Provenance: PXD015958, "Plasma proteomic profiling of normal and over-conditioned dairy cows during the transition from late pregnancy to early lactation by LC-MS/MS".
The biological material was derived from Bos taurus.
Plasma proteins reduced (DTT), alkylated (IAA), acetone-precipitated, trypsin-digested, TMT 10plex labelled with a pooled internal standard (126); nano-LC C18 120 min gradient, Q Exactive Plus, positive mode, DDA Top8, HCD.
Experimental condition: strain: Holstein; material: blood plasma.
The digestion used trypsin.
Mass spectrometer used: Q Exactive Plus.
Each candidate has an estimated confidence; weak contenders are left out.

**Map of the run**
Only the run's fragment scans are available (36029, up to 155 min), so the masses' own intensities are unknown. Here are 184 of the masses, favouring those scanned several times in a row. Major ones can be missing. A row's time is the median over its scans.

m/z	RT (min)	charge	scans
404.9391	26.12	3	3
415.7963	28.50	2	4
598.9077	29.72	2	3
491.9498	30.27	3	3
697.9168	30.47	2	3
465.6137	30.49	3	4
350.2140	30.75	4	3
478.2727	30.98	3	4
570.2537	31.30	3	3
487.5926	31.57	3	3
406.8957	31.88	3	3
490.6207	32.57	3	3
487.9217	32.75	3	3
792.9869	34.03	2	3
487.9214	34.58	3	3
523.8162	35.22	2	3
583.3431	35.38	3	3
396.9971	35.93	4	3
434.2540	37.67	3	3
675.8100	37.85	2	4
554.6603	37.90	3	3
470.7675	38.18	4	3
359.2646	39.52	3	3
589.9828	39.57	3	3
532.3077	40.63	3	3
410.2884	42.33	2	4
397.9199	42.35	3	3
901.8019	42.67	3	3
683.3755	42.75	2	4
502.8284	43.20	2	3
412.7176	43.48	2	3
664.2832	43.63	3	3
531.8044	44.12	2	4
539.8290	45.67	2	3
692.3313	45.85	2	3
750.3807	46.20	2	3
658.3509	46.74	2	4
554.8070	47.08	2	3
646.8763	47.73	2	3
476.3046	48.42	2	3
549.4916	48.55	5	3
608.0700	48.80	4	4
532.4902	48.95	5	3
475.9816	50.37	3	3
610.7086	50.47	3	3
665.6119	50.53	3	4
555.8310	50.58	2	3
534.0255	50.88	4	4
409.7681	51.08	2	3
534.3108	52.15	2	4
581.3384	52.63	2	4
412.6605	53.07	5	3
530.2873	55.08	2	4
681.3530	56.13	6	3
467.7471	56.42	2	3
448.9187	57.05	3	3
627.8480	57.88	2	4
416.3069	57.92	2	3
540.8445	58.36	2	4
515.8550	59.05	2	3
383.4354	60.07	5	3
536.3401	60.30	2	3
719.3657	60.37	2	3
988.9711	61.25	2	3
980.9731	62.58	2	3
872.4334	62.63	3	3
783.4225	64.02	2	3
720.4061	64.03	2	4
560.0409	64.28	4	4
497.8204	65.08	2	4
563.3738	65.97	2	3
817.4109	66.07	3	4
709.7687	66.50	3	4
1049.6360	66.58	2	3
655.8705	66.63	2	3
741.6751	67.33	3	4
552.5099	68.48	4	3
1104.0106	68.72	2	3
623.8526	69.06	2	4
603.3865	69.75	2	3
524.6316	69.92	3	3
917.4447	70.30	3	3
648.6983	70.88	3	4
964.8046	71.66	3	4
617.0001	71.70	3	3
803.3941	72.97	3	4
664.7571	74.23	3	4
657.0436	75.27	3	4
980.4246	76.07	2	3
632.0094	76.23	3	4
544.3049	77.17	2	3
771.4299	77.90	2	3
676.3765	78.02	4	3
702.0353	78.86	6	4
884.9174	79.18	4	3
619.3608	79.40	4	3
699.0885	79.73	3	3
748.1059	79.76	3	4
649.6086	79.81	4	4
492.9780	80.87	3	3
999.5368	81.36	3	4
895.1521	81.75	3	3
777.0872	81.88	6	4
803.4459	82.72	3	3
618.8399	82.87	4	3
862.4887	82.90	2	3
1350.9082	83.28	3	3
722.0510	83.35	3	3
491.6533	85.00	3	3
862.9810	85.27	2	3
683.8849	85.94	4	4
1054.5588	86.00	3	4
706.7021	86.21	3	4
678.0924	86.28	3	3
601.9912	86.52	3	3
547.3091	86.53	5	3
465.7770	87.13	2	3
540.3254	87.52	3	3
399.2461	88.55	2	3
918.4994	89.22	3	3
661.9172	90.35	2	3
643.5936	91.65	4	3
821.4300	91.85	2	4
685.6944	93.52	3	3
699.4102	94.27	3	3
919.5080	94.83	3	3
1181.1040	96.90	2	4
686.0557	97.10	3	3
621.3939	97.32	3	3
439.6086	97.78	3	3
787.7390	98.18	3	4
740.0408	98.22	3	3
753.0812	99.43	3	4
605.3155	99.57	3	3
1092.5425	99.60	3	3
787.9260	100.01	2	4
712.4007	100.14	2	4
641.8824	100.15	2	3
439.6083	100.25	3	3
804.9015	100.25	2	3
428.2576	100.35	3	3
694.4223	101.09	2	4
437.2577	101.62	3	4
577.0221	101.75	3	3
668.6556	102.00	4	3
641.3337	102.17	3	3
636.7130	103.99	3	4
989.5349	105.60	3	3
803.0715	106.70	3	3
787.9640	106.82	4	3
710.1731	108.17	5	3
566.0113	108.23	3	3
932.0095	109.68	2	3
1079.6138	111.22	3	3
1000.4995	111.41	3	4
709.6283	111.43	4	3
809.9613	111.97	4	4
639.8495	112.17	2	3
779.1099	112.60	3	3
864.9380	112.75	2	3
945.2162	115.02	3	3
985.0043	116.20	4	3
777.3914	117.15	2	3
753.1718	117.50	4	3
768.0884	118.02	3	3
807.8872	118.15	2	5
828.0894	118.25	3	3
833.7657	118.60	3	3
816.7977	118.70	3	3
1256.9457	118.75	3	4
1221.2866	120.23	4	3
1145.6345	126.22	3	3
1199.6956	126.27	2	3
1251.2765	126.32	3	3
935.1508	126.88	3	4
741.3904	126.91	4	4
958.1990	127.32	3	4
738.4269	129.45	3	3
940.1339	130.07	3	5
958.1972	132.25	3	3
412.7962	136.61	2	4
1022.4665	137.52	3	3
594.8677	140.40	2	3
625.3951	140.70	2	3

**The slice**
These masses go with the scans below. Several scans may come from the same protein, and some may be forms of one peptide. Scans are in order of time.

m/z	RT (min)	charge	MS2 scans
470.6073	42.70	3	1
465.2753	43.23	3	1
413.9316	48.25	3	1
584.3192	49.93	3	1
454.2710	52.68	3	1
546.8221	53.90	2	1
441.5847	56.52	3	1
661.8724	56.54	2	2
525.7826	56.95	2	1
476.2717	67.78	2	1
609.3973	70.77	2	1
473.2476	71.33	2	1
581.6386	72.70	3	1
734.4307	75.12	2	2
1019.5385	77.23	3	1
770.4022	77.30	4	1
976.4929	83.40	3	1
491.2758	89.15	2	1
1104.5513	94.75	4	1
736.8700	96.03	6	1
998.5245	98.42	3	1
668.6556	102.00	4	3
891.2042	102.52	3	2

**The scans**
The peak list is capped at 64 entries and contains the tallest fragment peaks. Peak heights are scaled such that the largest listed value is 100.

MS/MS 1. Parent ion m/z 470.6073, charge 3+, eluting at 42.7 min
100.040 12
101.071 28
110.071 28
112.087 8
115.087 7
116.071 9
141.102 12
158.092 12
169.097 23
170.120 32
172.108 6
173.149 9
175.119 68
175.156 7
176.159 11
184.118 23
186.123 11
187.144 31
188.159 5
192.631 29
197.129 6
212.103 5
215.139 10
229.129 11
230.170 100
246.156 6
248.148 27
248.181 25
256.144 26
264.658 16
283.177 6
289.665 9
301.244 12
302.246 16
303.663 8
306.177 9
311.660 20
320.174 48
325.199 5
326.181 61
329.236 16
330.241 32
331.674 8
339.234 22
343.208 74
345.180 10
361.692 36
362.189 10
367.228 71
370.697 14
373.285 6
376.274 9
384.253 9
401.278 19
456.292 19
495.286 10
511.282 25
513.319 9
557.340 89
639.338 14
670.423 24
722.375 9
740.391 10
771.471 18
Peak assignments: -
Proposed sequence: no reliable match

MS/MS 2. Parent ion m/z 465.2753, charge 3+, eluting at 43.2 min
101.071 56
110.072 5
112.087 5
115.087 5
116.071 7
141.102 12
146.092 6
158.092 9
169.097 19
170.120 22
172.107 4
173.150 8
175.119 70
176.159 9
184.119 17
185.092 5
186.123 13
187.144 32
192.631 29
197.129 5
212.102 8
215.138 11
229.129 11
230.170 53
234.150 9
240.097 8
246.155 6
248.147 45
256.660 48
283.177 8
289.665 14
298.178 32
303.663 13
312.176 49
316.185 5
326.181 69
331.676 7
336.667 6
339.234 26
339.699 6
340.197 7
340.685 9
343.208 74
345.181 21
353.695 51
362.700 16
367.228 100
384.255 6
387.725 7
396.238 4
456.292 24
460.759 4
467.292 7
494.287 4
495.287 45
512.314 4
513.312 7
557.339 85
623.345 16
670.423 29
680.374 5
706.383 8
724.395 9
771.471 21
Peak assignments:
175.119  y1 +R
246.155  y2 +A
343.208  y3 +P
172.107  y3++
456.292  y4 +I
557.339  y5 +T
670.423  y6 +I
771.471  y7 +T
367.228  b1 +(tmt)-H
184.119  b1++
495.287  b2 +Q
248.147  b2++
623.345  b3 +Q
312.176  b3++
724.395  b4 +T
362.700  b4++
158.092  y1-NH3
229.129  y2-NH3
326.181  y3-NH3
303.663  b3-NH3++
706.383  b4-H2O
353.695  b4-H2O++
460.759  b6-H2O++
339.234  a1
467.292  a2
141.102  int. PA-CO
169.097  int. PA
187.144  int. TI-CO
197.129  int. TI-H2O
215.138  int. TI
298.178  int. TIT-H2O
316.185  int. TIT
101.071  immonium Q
110.072  immonium H
112.087  immonium R-NH3
230.170  intact tag
Proposed sequence: (tmt)-HQQTITIPAR
P(correct): 0.99
Protein: Complement C3 (C3, Q2UVX4)

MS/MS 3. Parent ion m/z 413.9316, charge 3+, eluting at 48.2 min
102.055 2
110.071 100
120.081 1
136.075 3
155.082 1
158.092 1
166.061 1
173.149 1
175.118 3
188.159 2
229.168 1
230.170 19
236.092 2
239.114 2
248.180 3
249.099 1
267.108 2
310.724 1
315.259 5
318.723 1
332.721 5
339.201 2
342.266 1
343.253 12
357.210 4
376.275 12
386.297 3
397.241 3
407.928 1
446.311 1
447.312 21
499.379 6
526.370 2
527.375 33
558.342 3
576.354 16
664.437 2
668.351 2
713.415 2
Peak assignments:
376.275  y1 +K(tmt)
447.312  y2 +A
576.354  y3 +E
713.415  y4 +H
357.210  y4++
343.253  b1 +(tmt)-I
527.375  b3 +AL
664.437  b4 +H
332.721  b4++
397.241  b5++ +E
558.342  y3-H2O
315.259  a1
386.297  a2
499.379  a3
407.928  precursor-H2O+++
239.114  int. HE-CO
249.099  int. HE-H2O
267.108  int. HE
102.055  immonium E
110.071  immonium H
230.170  intact tag
Proposed sequence: (tmt)-IALHEAK(tmt)
P(correct): 0.98
Protein: Complement C3 (C3, Q2UVX4)

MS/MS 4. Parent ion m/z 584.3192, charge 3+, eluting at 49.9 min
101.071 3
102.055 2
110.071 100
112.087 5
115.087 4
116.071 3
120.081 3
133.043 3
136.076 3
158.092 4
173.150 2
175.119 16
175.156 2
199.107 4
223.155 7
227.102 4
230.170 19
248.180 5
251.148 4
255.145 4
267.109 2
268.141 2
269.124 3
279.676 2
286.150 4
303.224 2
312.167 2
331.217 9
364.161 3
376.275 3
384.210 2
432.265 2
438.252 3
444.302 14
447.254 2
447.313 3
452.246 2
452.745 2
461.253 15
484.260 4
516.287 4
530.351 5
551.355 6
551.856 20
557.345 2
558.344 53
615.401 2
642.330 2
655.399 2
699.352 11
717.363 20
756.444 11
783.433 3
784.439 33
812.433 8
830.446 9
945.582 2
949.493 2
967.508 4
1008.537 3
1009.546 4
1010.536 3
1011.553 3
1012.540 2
Peak assignments: -
Proposed sequence: no reliable match

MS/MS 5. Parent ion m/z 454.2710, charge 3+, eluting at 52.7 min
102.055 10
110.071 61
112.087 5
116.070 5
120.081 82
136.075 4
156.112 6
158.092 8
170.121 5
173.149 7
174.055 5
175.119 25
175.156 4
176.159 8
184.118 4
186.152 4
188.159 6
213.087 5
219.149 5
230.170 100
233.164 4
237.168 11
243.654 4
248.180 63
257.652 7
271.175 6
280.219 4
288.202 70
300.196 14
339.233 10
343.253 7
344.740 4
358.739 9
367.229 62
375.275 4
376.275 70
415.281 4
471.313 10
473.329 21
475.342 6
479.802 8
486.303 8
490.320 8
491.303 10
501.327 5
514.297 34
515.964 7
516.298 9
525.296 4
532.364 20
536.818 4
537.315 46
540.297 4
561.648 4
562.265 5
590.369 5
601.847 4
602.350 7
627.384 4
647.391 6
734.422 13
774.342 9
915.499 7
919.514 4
Peak assignments:
376.275  y1 +K(tmt)
475.342  y2 +V
532.364  y3 +G
647.391  y4 +D
734.422  y5 +S
367.229  b1 +(tmt)-H
184.118  b1++
514.297  b2 +F
257.652  b2++
627.384  b3 +I
339.233  a1
486.303  a2
110.071  immonium H
120.081  immonium F
230.170  intact tag
Proposed sequence: (tmt)-HFISDGVK(tmt)
P(correct): 0.99
Protein: Complement C3 (C3, Q2UVX4)

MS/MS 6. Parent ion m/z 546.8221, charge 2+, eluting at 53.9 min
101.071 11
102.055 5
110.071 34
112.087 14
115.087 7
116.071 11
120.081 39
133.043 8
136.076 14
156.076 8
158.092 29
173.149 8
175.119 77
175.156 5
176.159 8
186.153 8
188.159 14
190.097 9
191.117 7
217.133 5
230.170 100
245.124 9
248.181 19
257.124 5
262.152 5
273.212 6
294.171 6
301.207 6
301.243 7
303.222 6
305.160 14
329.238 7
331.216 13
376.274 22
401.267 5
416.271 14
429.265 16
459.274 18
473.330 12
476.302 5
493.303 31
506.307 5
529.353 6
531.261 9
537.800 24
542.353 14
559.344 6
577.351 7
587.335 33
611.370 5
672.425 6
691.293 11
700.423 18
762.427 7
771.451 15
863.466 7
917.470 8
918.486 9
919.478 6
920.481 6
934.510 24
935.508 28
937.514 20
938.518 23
Peak assignments:
175.119  y1 +R
506.307  y4 +LAF
762.427  y6 +QQ
331.216  b1 +(tmt)-T
459.274  b2 +Q
587.335  b3 +Q
700.423  b4 +L
771.451  b5 +A
158.092  y1-NH3
305.160  y2-NH3
303.222  a1
559.344  a3
672.425  a4
101.071  immonium Q
112.087  immonium R-NH3
120.081  immonium F
230.170  intact tag
Proposed sequence: (tmt)-TQQLAFR
P(correct): 0.98
Protein: Complement C3 (C3, Q2UVX4)

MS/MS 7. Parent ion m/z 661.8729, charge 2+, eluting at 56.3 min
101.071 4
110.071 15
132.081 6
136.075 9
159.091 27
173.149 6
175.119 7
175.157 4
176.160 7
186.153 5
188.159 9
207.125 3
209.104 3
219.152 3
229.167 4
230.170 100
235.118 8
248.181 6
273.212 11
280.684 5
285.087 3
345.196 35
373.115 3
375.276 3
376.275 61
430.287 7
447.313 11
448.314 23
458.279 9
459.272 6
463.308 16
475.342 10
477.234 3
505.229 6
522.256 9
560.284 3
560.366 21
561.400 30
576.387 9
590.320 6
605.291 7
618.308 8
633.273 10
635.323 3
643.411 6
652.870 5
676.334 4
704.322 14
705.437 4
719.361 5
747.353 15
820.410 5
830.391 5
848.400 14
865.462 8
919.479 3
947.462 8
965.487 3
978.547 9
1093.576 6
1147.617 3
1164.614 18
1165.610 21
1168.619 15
Peak assignments:
376.275  y1 +K(tmt)
475.342  y2 +V
576.387  y3 +T
705.437  y4 +E
865.462  y5 +C(cam)
978.547  y6 +L
345.196  b1 +(tmt)-D
458.279  b2 +L
618.308  b3 +C(cam)
747.353  b4 +E
848.400  b5 +T
947.462  b6 +V
830.391  b5-H2O
430.287  a2
590.320  a3
719.361  a4
820.410  a5
919.479  a6
652.870  precursor-H2O++
230.170  intact tag
Proposed sequence: (tmt)-DLC(cam)ETVK(tmt)
P(correct): 0.99
Protein: Complement C3 (C3, Q2UVX4)

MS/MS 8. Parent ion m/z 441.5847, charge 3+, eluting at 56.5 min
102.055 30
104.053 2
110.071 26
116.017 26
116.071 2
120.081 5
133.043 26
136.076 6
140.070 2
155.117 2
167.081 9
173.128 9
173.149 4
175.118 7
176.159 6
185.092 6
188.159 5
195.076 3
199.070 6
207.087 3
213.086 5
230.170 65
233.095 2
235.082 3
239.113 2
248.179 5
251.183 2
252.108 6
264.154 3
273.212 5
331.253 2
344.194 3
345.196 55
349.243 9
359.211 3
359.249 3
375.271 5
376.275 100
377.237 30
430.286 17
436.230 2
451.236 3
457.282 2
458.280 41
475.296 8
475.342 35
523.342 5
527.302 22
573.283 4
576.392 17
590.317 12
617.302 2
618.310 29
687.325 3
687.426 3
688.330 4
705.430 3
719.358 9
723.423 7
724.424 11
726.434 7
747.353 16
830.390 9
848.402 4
Same neutral mass as scan 7, at another charge and at about the same time. The peaks in common include that scan's b2, b3, b4, b5, y1, y2, y3 and y4.
Peak assignments:
376.275  y1 +K(tmt)
475.342  y2 +V
576.392  y3 +T
705.430  y4 +E
345.196  b1 +(tmt)-D
458.280  b2 +L
618.310  b3 +C(cam)
747.353  b4 +E
848.402  b5 +T
359.249  y1-NH3
687.426  y4-H2O
830.390  b5-H2O
430.286  a2
590.317  a3
719.358  a4
102.055  immonium E
133.043  immonium C(cam)
230.170  intact tag
Proposed sequence: (tmt)-DLC(cam)ETVK(tmt)
P(correct): 0.99
Protein: Complement C3 (C3, Q2UVX4)

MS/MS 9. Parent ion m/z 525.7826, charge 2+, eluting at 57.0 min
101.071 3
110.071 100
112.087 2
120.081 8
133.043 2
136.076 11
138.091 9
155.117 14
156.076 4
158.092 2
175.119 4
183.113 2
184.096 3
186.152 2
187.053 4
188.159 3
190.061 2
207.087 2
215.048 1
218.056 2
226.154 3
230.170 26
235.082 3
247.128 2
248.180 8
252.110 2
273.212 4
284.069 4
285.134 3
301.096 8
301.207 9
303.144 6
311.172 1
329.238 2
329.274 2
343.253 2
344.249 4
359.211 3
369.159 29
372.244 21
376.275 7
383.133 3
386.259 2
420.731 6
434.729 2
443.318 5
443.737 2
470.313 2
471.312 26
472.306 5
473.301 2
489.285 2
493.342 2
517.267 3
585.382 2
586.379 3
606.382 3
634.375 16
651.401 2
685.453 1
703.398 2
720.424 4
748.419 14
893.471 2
Peak assignments:
303.144  y2 +HF
301.207  b1 +(tmt)-A
372.244  b2 +A
471.312  b3 +V
634.375  b4 +Y
748.419  b5 +N
285.134  y2-H2O
434.729  b6-NH3++
273.212  a1
344.249  a2
443.318  a3
606.382  a4
720.424  a5
517.267  precursor-NH3++
252.110  int. NH
110.071  immonium H
120.081  immonium F
136.076  immonium Y
230.170  intact tag
Proposed sequence: (tmt)-AAVYNHF
P(correct): 0.85
Protein: Complement C3 (C3, Q2UVX4)

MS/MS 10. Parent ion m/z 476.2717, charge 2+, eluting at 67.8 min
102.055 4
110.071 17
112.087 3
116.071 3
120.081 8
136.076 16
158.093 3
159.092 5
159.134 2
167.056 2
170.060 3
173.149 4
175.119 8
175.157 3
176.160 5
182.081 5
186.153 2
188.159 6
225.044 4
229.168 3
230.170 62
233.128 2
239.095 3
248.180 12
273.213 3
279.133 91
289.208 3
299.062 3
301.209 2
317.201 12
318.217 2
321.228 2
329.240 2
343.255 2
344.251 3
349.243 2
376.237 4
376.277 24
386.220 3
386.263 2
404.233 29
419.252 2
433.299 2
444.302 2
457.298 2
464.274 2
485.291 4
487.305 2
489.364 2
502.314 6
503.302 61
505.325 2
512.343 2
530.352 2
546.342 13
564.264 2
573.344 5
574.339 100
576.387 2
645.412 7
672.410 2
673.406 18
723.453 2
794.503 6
Peak assignments:
182.081  y1 +Y
279.133  y2 +P
317.201  b1 +(tmt)-S
404.233  b2 +S
503.302  b3 +V
574.339  b4 +A
673.406  b5 +V
386.220  b2-H2O
485.291  b3-H2O
289.208  a1
376.237  a2
546.342  a4
645.412  a5
136.076  immonium Y
230.170  intact tag
Proposed sequence: (tmt)-SSVAVPY
P(correct): 0.98
Protein: Complement C3 (C3, Q2UVX4)

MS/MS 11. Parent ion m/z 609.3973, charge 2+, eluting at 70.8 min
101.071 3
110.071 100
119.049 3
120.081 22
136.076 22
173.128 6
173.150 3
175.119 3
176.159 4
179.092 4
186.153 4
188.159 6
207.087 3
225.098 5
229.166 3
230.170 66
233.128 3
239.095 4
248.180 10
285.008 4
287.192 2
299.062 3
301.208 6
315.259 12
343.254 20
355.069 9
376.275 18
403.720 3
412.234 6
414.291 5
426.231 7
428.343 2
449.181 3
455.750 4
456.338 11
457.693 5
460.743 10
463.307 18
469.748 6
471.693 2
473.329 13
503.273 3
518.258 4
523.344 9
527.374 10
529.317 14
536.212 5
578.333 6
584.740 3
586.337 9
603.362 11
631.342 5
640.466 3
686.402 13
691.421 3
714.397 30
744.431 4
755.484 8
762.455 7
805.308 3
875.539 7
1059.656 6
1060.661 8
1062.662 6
Peak assignments:
376.275  y1 +K(tmt)
463.307  y2 +S
578.333  y3 +D
691.421  y4 +I
762.455  y5 +A
875.539  y6 +I
343.254  b1 +(tmt)-L
456.338  b2 +I
527.374  b3 +A
755.484  b5 +ID
315.259  a1
428.343  a2
230.170  intact tag
Proposed sequence: (tmt)-LIAIDSK(tmt)
P(correct): 0.98
Protein: Complement C3 (C3, Q2UVX4) (or a close relative)

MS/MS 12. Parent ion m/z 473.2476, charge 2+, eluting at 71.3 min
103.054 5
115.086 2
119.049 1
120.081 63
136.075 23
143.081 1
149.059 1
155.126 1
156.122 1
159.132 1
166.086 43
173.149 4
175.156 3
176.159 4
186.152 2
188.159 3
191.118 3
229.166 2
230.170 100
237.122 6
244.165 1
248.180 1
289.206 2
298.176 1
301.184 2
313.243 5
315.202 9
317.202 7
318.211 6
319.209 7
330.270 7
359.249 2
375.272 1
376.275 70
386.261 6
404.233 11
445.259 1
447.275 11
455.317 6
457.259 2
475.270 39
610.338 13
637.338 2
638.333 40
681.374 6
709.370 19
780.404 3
Peak assignments:
166.086  y1 +F
237.122  y2 +A
317.202  b1 +(tmt)-S
404.233  b2 +S
475.270  b3 +A
638.333  b4 +Y
709.370  b5 +A
780.404  b6 +A
457.259  b3-H2O
289.206  a1
447.275  a3
610.338  a4
681.374  a5
115.086  int. AA-CO
143.081  int. AA
120.081  immonium F
136.075  immonium Y
230.170  intact tag
Proposed sequence: (tmt)-SSAYAAF
P(correct): 0.98
Protein: Complement C3 (C3, Q2UVX4)

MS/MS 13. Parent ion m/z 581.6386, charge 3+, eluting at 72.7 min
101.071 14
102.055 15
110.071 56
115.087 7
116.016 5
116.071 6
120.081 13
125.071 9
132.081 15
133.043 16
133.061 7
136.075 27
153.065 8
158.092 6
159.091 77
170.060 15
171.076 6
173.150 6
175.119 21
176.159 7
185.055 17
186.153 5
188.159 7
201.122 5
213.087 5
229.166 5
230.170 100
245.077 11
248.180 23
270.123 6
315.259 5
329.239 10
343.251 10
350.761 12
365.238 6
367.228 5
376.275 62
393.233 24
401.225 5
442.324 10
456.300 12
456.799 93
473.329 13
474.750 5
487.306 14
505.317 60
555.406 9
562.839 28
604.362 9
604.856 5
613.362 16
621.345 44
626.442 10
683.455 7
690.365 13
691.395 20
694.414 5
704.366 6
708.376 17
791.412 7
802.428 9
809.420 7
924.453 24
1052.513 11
Peak assignments:
376.275  y1 +K(tmt)
505.317  y2 +E
691.395  y3 +W
393.233  b1 +(tmt)-Y
621.345  b3 +LD
708.376  b4 +S
809.420  b5 +T
924.453  b6 +D
1052.513  b7 +Q
487.306  y2-H2O
802.428  y4-NH3
401.225  y4-H2O++
690.365  b4-H2O
791.412  b5-H2O
365.238  a1
101.071  immonium Q
102.055  immonium E
136.075  immonium Y
159.091  immonium W
230.170  intact tag
Proposed sequence: (tmt)-YLDSTDQWEK(tmt)
P(correct): 0.99
Protein: Complement C3 (C3, Q2UVX4)

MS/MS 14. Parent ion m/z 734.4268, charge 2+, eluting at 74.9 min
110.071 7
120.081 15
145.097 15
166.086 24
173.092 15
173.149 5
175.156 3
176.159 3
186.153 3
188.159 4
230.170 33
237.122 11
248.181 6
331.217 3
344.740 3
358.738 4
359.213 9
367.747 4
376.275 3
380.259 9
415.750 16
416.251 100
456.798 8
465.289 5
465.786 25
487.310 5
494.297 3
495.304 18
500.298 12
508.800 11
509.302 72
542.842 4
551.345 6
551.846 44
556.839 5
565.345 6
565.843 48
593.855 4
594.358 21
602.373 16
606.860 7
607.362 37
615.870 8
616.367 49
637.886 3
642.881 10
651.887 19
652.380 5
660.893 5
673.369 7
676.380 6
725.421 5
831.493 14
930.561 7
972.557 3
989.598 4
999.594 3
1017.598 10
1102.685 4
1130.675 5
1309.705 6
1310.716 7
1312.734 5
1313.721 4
Peak assignments:
166.086  y1 +F
237.122  y2 +A
359.213  b1 +(tmt)-E
831.493  b3 +K(tmt)D
930.561  b4 +V
465.786  b4++
1017.598  b5 +S
509.302  b5++
1130.675  b6 +L
565.843  b6++
616.367  b7++ +T
651.887  b8++ +A
999.594  b5-H2O
500.298  b5-H2O++
556.839  b6-H2O++
607.362  b7-H2O++
642.881  b8-H2O++
331.217  a1
989.598  a5
1102.685  a6
725.421  precursor-H2O++
145.097  int. TA-CO
173.092  int. TA
120.081  immonium F
230.170  intact tag
Proposed sequence: (tmt)-EK(tmt)DVSLTAF
P(correct): 0.99
Protein: Complement C3 (C3, Q2UVX4)

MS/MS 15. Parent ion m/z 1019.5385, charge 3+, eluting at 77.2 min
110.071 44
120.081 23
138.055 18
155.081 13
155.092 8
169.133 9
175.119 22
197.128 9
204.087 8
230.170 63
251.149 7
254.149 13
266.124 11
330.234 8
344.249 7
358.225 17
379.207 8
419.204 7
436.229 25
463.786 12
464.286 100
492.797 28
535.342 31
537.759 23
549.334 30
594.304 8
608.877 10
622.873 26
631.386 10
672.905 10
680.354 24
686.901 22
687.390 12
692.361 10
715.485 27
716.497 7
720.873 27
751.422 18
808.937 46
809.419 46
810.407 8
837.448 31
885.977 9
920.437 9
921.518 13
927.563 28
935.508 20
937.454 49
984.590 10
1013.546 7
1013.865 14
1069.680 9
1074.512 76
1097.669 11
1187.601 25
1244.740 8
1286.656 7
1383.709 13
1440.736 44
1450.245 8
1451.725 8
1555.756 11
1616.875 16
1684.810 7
Peak assignments:
175.119  y1 +R
379.207  y3 +GF
436.229  y4 +G
680.354  y6 +MI
937.454  y8 +QE
1074.512  y9 +H
537.759  y9++
1187.601  y10 +I
594.304  y10++
1286.656  y11 +V
1383.709  y12 +P
692.361  y12++
1440.736  y13 +G
720.873  y13++
1555.756  y14 +D
1684.810  y15 +E
358.225  b1 +(tmt)-Q
715.485  b2 +K(tmt)
927.563  b4 +PD
464.286  b4++
984.590  b5 +G
492.797  b5++
1097.669  b6 +I
549.334  b6++
1244.740  b7 +F
622.873  b7++
686.901  b8++ +Q
751.422  b9++ +E
1616.875  b10 +D
808.937  b10++
837.448  b11++ +G
885.977  b12++ +P
935.508  b13++ +V
419.204  y4-NH3
330.234  a1
1069.680  a6
1013.865  precursor-NH3+++
155.081  int. GP
169.133  int. PV-CO
197.128  int. PV
251.149  int. IH
254.149  int. GPV
266.124  int. HQ
110.071  immonium H
120.081  immonium F
230.170  intact tag
Proposed sequence: (tmt)-QK(tmt)PDGIFQEDGPVIHQEMIGGFR
P(correct): 0.99
Protein: Complement C3 (C3, Q2UVX4)

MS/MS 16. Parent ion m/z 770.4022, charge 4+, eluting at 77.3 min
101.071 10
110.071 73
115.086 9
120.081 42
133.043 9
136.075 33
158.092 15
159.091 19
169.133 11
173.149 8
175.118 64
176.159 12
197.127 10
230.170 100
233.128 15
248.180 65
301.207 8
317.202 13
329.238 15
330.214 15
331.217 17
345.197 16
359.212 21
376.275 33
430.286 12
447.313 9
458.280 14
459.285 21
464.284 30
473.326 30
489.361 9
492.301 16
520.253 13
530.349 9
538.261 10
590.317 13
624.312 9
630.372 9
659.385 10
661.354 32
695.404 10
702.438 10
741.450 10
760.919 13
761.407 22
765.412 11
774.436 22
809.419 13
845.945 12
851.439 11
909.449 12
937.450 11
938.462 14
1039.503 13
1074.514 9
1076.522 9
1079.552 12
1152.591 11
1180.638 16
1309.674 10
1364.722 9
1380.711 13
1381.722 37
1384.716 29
Peak assignments: -
Proposed sequence: not identified

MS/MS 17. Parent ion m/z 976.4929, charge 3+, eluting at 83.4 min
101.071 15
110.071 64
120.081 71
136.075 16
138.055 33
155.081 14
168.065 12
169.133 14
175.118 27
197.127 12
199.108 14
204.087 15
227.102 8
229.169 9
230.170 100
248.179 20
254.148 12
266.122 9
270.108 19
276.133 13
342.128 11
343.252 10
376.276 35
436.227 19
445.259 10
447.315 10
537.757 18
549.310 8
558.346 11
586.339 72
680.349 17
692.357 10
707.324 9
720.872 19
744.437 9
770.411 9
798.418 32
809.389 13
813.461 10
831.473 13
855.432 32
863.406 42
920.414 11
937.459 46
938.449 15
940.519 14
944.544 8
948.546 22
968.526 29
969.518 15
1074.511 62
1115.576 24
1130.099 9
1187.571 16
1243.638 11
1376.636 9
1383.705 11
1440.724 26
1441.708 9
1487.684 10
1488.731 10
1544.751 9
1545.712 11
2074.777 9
Compared with scan 15, the neutral mass is about 129.14 Da lighter. Shared peaks include scan 15's y6, y8, y9, y9++, y12, y12++, y13 and y13++. Moved by the same mass: that scan's b2 to 586.339, b4 to 798.418, b6 to 968.526.
Peak assignments:
175.118  y1 +R
436.227  y4 +GGF
549.310  y5 +I
680.349  y6 +M
809.389  y7 +E
937.459  y8 +Q
1074.511  y9 +H
537.757  y9++
1187.571  y10 +I
1383.705  y12 +PV
692.357  y12++
1440.724  y13 +G
720.872  y13++
586.339  b2 +(tmt)-QK(succ)
798.418  b4 +PD
855.432  b5 +G
968.526  b6 +I
1115.576  b7 +F
1243.638  b8 +Q
1487.684  b10 +ED
1544.751  b11 +G
920.414  y8-NH3
558.346  a2
940.519  a6
155.081  int. GP
169.133  int. PV-CO
197.127  int. PV
254.148  int. GPV
266.122  int. HQ
270.108  int. PDG
276.133  int. FQ
101.071  immonium Q
110.071  immonium H
120.081  immonium F
230.170  intact tag
Proposed sequence: (tmt)-QK(succ)PDGIFQEDGPVIHQEMIGGFR
P(correct): 0.90
Protein: Complement C3 (C3, Q2UVX4)

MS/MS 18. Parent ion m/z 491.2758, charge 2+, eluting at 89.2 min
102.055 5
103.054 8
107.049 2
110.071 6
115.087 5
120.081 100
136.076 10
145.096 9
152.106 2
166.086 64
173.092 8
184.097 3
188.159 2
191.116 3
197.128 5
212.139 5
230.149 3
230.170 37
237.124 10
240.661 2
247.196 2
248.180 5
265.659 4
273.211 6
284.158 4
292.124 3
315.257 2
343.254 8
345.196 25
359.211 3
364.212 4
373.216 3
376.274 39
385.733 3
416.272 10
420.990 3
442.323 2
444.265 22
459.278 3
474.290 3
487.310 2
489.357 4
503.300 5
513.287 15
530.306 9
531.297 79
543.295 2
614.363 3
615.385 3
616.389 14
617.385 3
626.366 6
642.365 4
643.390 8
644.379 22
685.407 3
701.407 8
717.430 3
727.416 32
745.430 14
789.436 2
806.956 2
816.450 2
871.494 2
Against scan 14, this peptide measures about 486.30 Da lighter. The peaks in common include scan 14's y1 and y2. Shifted by that mass: scan 14's b3 to 345.196 (b1 here), b4 to 444.265 (b2 here), b5 to 531.297 (b3 here), b6 to 644.379 (b4 here).
Peak assignments:
166.086  y1 +F
237.124  y2 +A
345.196  b1 +(tmt)-D
444.265  b2 +V
531.297  b3 +S
644.379  b4 +L
745.430  b5 +T
513.287  b3-H2O
626.366  b4-H2O
727.416  b5-H2O
416.272  a2
503.300  a3
616.389  a4
717.430  a5
145.096  int. TA-CO
173.092  int. TA
120.081  immonium F
230.170  intact tag
Proposed sequence: (tmt)-DVSLTAF
P(correct): 0.99
Protein: Complement C3 (C3, Q2UVX4)

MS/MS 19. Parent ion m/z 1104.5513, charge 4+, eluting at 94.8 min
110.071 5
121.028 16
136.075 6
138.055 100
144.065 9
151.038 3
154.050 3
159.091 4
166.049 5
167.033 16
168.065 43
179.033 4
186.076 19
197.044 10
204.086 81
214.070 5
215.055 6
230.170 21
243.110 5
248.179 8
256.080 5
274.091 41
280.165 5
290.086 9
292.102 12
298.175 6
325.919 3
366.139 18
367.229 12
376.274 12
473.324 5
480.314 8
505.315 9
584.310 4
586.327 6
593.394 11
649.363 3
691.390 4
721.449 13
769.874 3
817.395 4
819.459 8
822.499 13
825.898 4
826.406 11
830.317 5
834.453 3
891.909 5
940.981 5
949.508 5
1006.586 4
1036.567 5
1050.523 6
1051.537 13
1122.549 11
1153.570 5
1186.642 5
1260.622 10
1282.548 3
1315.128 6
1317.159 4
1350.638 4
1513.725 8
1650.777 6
Against scan 13, the neutral mass is about 2672.28 Da heavier. The peaks in common include scan 13's y1, y2 and y3.
Peak assignments:
376.274  y1 +K(tmt)
505.315  y2 +E
691.390  y3 +W
819.459  y4 +Q
1122.549  y7 +STD
1513.725  y10 +YLD
1650.777  y11 +H
825.898  y11++
1260.622  y20++
1317.159  y21++ +I
367.229  b1 +(tmt)-H
480.314  b2 +L
593.394  b3 +I
721.449  b4 +Q
822.499  b5 +T
1006.586  b7 +PS
826.406  b13++
891.909  b14++ +M
817.395  b13-H2O++
280.165  int. PTV-H2O
298.175  int. PTV
110.071  immonium H
136.075  immonium Y
159.091  immonium W
230.170  intact tag
Proposed sequence: (tmt)-HLIQTPSGC(cam)GEQNMIGMTPTVIAVHYLDSTDQWEK(tmt)
P(correct): 0.90
Protein: Complement C3 (C3, Q2UVX4)

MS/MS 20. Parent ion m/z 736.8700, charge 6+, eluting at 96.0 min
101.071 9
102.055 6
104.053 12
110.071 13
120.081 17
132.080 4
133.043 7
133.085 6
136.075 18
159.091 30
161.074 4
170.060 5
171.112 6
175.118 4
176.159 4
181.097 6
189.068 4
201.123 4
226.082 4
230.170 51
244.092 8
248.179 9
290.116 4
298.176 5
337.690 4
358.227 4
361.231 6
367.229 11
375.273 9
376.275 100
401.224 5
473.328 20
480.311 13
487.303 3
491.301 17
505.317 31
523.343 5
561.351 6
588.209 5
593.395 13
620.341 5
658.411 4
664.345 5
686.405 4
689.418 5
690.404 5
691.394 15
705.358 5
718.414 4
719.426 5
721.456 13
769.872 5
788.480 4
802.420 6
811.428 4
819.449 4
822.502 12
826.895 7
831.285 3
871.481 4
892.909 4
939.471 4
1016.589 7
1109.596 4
Peak assignments:
376.275  y1 +K(tmt)
505.317  y2 +E
691.394  y3 +W
819.449  y4 +Q
367.229  b1 +(tmt)-H
480.311  b2 +L
593.395  b3 +I
721.456  b4 +Q
361.231  b4++
822.502  b5 +T
705.358  b11++
769.872  b12++ +Q(deam)
826.895  b13++ +N
487.303  y2-H2O
337.690  y3-NH3++
802.420  y4-NH3
401.224  y4-H2O++
161.074  int. GM-CO
171.112  int. IG
189.068  int. GM
201.123  int. TV
244.092  int. Q(deam)N
290.116  int. GMT
298.176  int. PTV
588.209  int. PSGC(cam)GE
101.071  immonium Q
102.055  immonium E
104.053  immonium M
110.071  immonium H
133.043  immonium C(cam)
136.075  immonium Y
159.091  immonium W
230.170  intact tag
Proposed sequence: (tmt)-HLIQTPSGC(cam)GEQ(deam)NMIGMTPTVIAVHYLDSTDQWEK(tmt)
P(correct): 0.45
Other contenders: (tmt)-HLIQTPSGC(cam)GEQN(deam)MIGMTPTVIAVHYLDSTDQWEK(tmt) (confidence 0.35); (tmt)-HLIQTPSGC(cam)GEQNMIGMTPTVIAVHYLDSTDQWEK(tmt) at M+1 (confidence 0.10)
Protein: Complement C3 (C3, Q2UVX4)

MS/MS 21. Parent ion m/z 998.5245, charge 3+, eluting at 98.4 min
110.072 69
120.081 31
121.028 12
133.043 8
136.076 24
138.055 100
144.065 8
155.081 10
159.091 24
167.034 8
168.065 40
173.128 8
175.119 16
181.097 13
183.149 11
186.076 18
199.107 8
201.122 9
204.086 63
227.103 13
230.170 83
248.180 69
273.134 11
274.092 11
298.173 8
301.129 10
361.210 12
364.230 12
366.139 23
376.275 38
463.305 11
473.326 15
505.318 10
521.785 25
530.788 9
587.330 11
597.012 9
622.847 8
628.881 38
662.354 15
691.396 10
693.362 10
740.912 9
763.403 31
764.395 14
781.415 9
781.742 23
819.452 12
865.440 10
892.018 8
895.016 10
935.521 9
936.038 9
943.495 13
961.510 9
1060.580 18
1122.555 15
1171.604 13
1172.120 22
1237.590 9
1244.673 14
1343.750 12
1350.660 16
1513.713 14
Relative to scan 13, this peptide measures about 1250.66 Da heavier. The peaks in common include scan 13's y1, y2 and y3.
Peak assignments:
376.275  y1 +K(tmt)
505.318  y2 +E
691.396  y3 +W
819.452  y4 +Q
1122.555  y7 +STD
1237.590  y8 +D
1350.660  y9 +L
1513.713  y10 +Y
361.210  b1 +(tmt)-M
662.354  b4 +IGM
763.403  b5 +T
961.510  b7 +PT
1060.580  b8 +V
1244.673  b10 +IA
1343.750  b11 +V
740.912  b12++ +H
943.495  b7-H2O
298.173  int. PTV
110.072  immonium H
136.076  immonium Y
159.091  immonium W
230.170  intact tag
Proposed sequence: (tmt)-MIGMTPTVIAVHYLDSTDQWEK(tmt)
P(correct): 0.99
Protein: Complement C3 (C3, Q2UVX4)

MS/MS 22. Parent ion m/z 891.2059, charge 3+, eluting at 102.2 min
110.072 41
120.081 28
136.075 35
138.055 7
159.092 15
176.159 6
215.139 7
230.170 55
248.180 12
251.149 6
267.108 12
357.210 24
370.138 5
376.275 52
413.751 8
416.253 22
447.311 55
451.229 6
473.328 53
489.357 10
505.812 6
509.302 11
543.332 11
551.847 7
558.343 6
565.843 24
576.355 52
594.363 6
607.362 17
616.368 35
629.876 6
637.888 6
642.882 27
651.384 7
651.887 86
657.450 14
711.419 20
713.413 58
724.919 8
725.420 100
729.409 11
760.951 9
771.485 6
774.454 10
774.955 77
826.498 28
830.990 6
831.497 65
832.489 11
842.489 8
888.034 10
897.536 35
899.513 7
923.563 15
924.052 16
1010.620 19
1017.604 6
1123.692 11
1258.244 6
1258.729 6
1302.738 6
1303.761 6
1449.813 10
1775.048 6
Relative to scan 14, this peptide measures about 1203.76 Da heavier. Shared peaks include that scan's b3, b5, b5++, b6++, b7++ and b8++.
Peak assignments:
376.275  y1 +K(tmt)
447.311  y2 +A
576.355  y3 +E
713.413  y4 +H
357.210  y4++
826.498  y5 +L
413.751  y5++
897.536  y6 +A
1010.620  y7 +I
505.812  y7++
1123.692  y8 +L
831.497  b3 +(tmt)-EK(tmt)D
416.253  b3++
1017.604  b5 +VS
509.302  b5++
565.843  b6++ +L
616.368  b7++ +T
651.887  b8++ +A
725.420  b9++ +F
774.955  b10++ +V
888.034  b12++ +LI
923.563  b13++ +A
558.343  y3-H2O
607.362  b7-H2O++
642.882  b8-H2O++
215.139  int. LT
251.149  int. LH
267.108  int. HE
451.229  int. ALHE
110.072  immonium H
120.081  immonium F
230.170  intact tag
Proposed sequence: (tmt)-EK(tmt)DVSLTAFVLIALHEAK(tmt)
P(correct): 0.99
Protein: Complement C3 (C3, Q2UVX4)

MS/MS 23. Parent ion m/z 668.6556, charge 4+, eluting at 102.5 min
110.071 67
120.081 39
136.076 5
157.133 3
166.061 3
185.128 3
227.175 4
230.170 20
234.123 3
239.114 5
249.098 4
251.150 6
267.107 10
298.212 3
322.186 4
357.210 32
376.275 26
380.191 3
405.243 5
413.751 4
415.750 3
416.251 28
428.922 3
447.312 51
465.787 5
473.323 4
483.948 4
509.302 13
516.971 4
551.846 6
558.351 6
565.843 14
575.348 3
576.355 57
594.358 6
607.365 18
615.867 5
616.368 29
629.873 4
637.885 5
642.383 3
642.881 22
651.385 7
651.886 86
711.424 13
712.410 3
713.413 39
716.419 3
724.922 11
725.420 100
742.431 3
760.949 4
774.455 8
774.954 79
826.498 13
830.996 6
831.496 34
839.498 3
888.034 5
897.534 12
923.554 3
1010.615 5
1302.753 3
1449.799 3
The same neutral mass as scan 22, at another charge and at about the same time. The peaks in common include scan 22's y2, y3, y4, y4++, y5, y5++, y6 and y7.
Peak assignments:
376.275  y1 +K(tmt)
447.312  y2 +A
576.355  y3 +E
713.413  y4 +H
357.210  y4++
826.498  y5 +L
413.751  y5++
897.534  y6 +A
1010.615  y7 +I
831.496  b3 +(tmt)-EK(tmt)D
416.251  b3++
465.787  b4++ +V
509.302  b5++ +S
565.843  b6++ +L
616.368  b7++ +T
1302.753  b8 +A
651.886  b8++
725.420  b9++ +F
774.954  b10++ +V
888.034  b12++ +LI
923.554  b13++ +A
742.431  b16+++ +LHE
405.243  y5-NH3++
607.365  b7-H2O++
642.881  b8-H2O++
716.419  b9-H2O++
157.133  int. IA-CO
185.128  int. IA
227.175  int. LI
239.114  int. HE-CO
249.098  int. HE-H2O
251.150  int. LH
267.107  int. HE
298.212  int. LIA
322.186  int. ALH
380.191  int. LHE
110.071  immonium H
120.081  immonium F
230.170  intact tag
Proposed sequence: (tmt)-EK(tmt)DVSLTAFVLIALHEAK(tmt)
P(correct): 0.98
Protein: Complement C3 (C3, Q2UVX4)

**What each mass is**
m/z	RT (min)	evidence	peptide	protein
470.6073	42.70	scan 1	no label	-
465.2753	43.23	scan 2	(tmt)-HQQTITIPAR	C3
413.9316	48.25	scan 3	(tmt)-IALHEAK(tmt)	C3
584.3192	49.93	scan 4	no label	-
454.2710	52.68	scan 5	(tmt)-HFISDGVK(tmt)	C3
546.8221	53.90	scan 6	(tmt)-TQQLAFR	C3
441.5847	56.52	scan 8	(tmt)-DLC(cam)ETVK(tmt)	C3
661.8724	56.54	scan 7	(tmt)-DLC(cam)ETVK(tmt)	C3
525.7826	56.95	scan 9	(tmt)-AAVYNHF	C3
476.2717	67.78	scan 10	(tmt)-SSVAVPY	C3
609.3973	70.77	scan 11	(tmt)-LIAIDSK(tmt)	C3 (or a close relative)
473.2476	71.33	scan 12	(tmt)-SSAYAAF	C3
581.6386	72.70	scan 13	(tmt)-YLDSTDQWEK(tmt)	C3
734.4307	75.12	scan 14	(tmt)-EK(tmt)DVSLTAF	C3
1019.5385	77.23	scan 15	(tmt)-QK(tmt)PDGIFQEDGPVIHQEMIGGFR	C3
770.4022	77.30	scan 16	no label	-
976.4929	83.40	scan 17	(tmt)-QK(succ)PDGIFQEDGPVIHQEMIGGFR	C3
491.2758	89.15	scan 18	(tmt)-DVSLTAF	C3
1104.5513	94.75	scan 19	(tmt)-HLIQTPSGC(cam)GEQNMIGMTPTVIAVHYLDSTDQWEK(tmt)	C3
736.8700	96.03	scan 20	(tmt)-HLIQTPSGC(cam)GEQ(deam)NMIGMTPTVIAVHYLDSTDQWEK(tmt) (modification uncertain)	C3
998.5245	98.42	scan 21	(tmt)-MIGMTPTVIAVHYLDSTDQWEK(tmt)	C3
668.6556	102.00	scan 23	(tmt)-EK(tmt)DVSLTAFVLIALHEAK(tmt)	C3
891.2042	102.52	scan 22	(tmt)-EK(tmt)DVSLTAFVLIALHEAK(tmt)	C3

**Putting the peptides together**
- Scans 2, 3, 5, 6, 7, 8, 9, 10, 11, 12, 13, 14, 15, 17, 18, 19, 20, 21, 22 and 23: 16 peptides of Complement C3 (C3, Q2UVX4). These scans cover residues 881-897, 913-925, 1001-1035, 1053-1059, 1062-1068, 1091-1104, 1111-1133 and 1137-1154 of its 1661 residues. 1 of the peptides could also come from a close relative.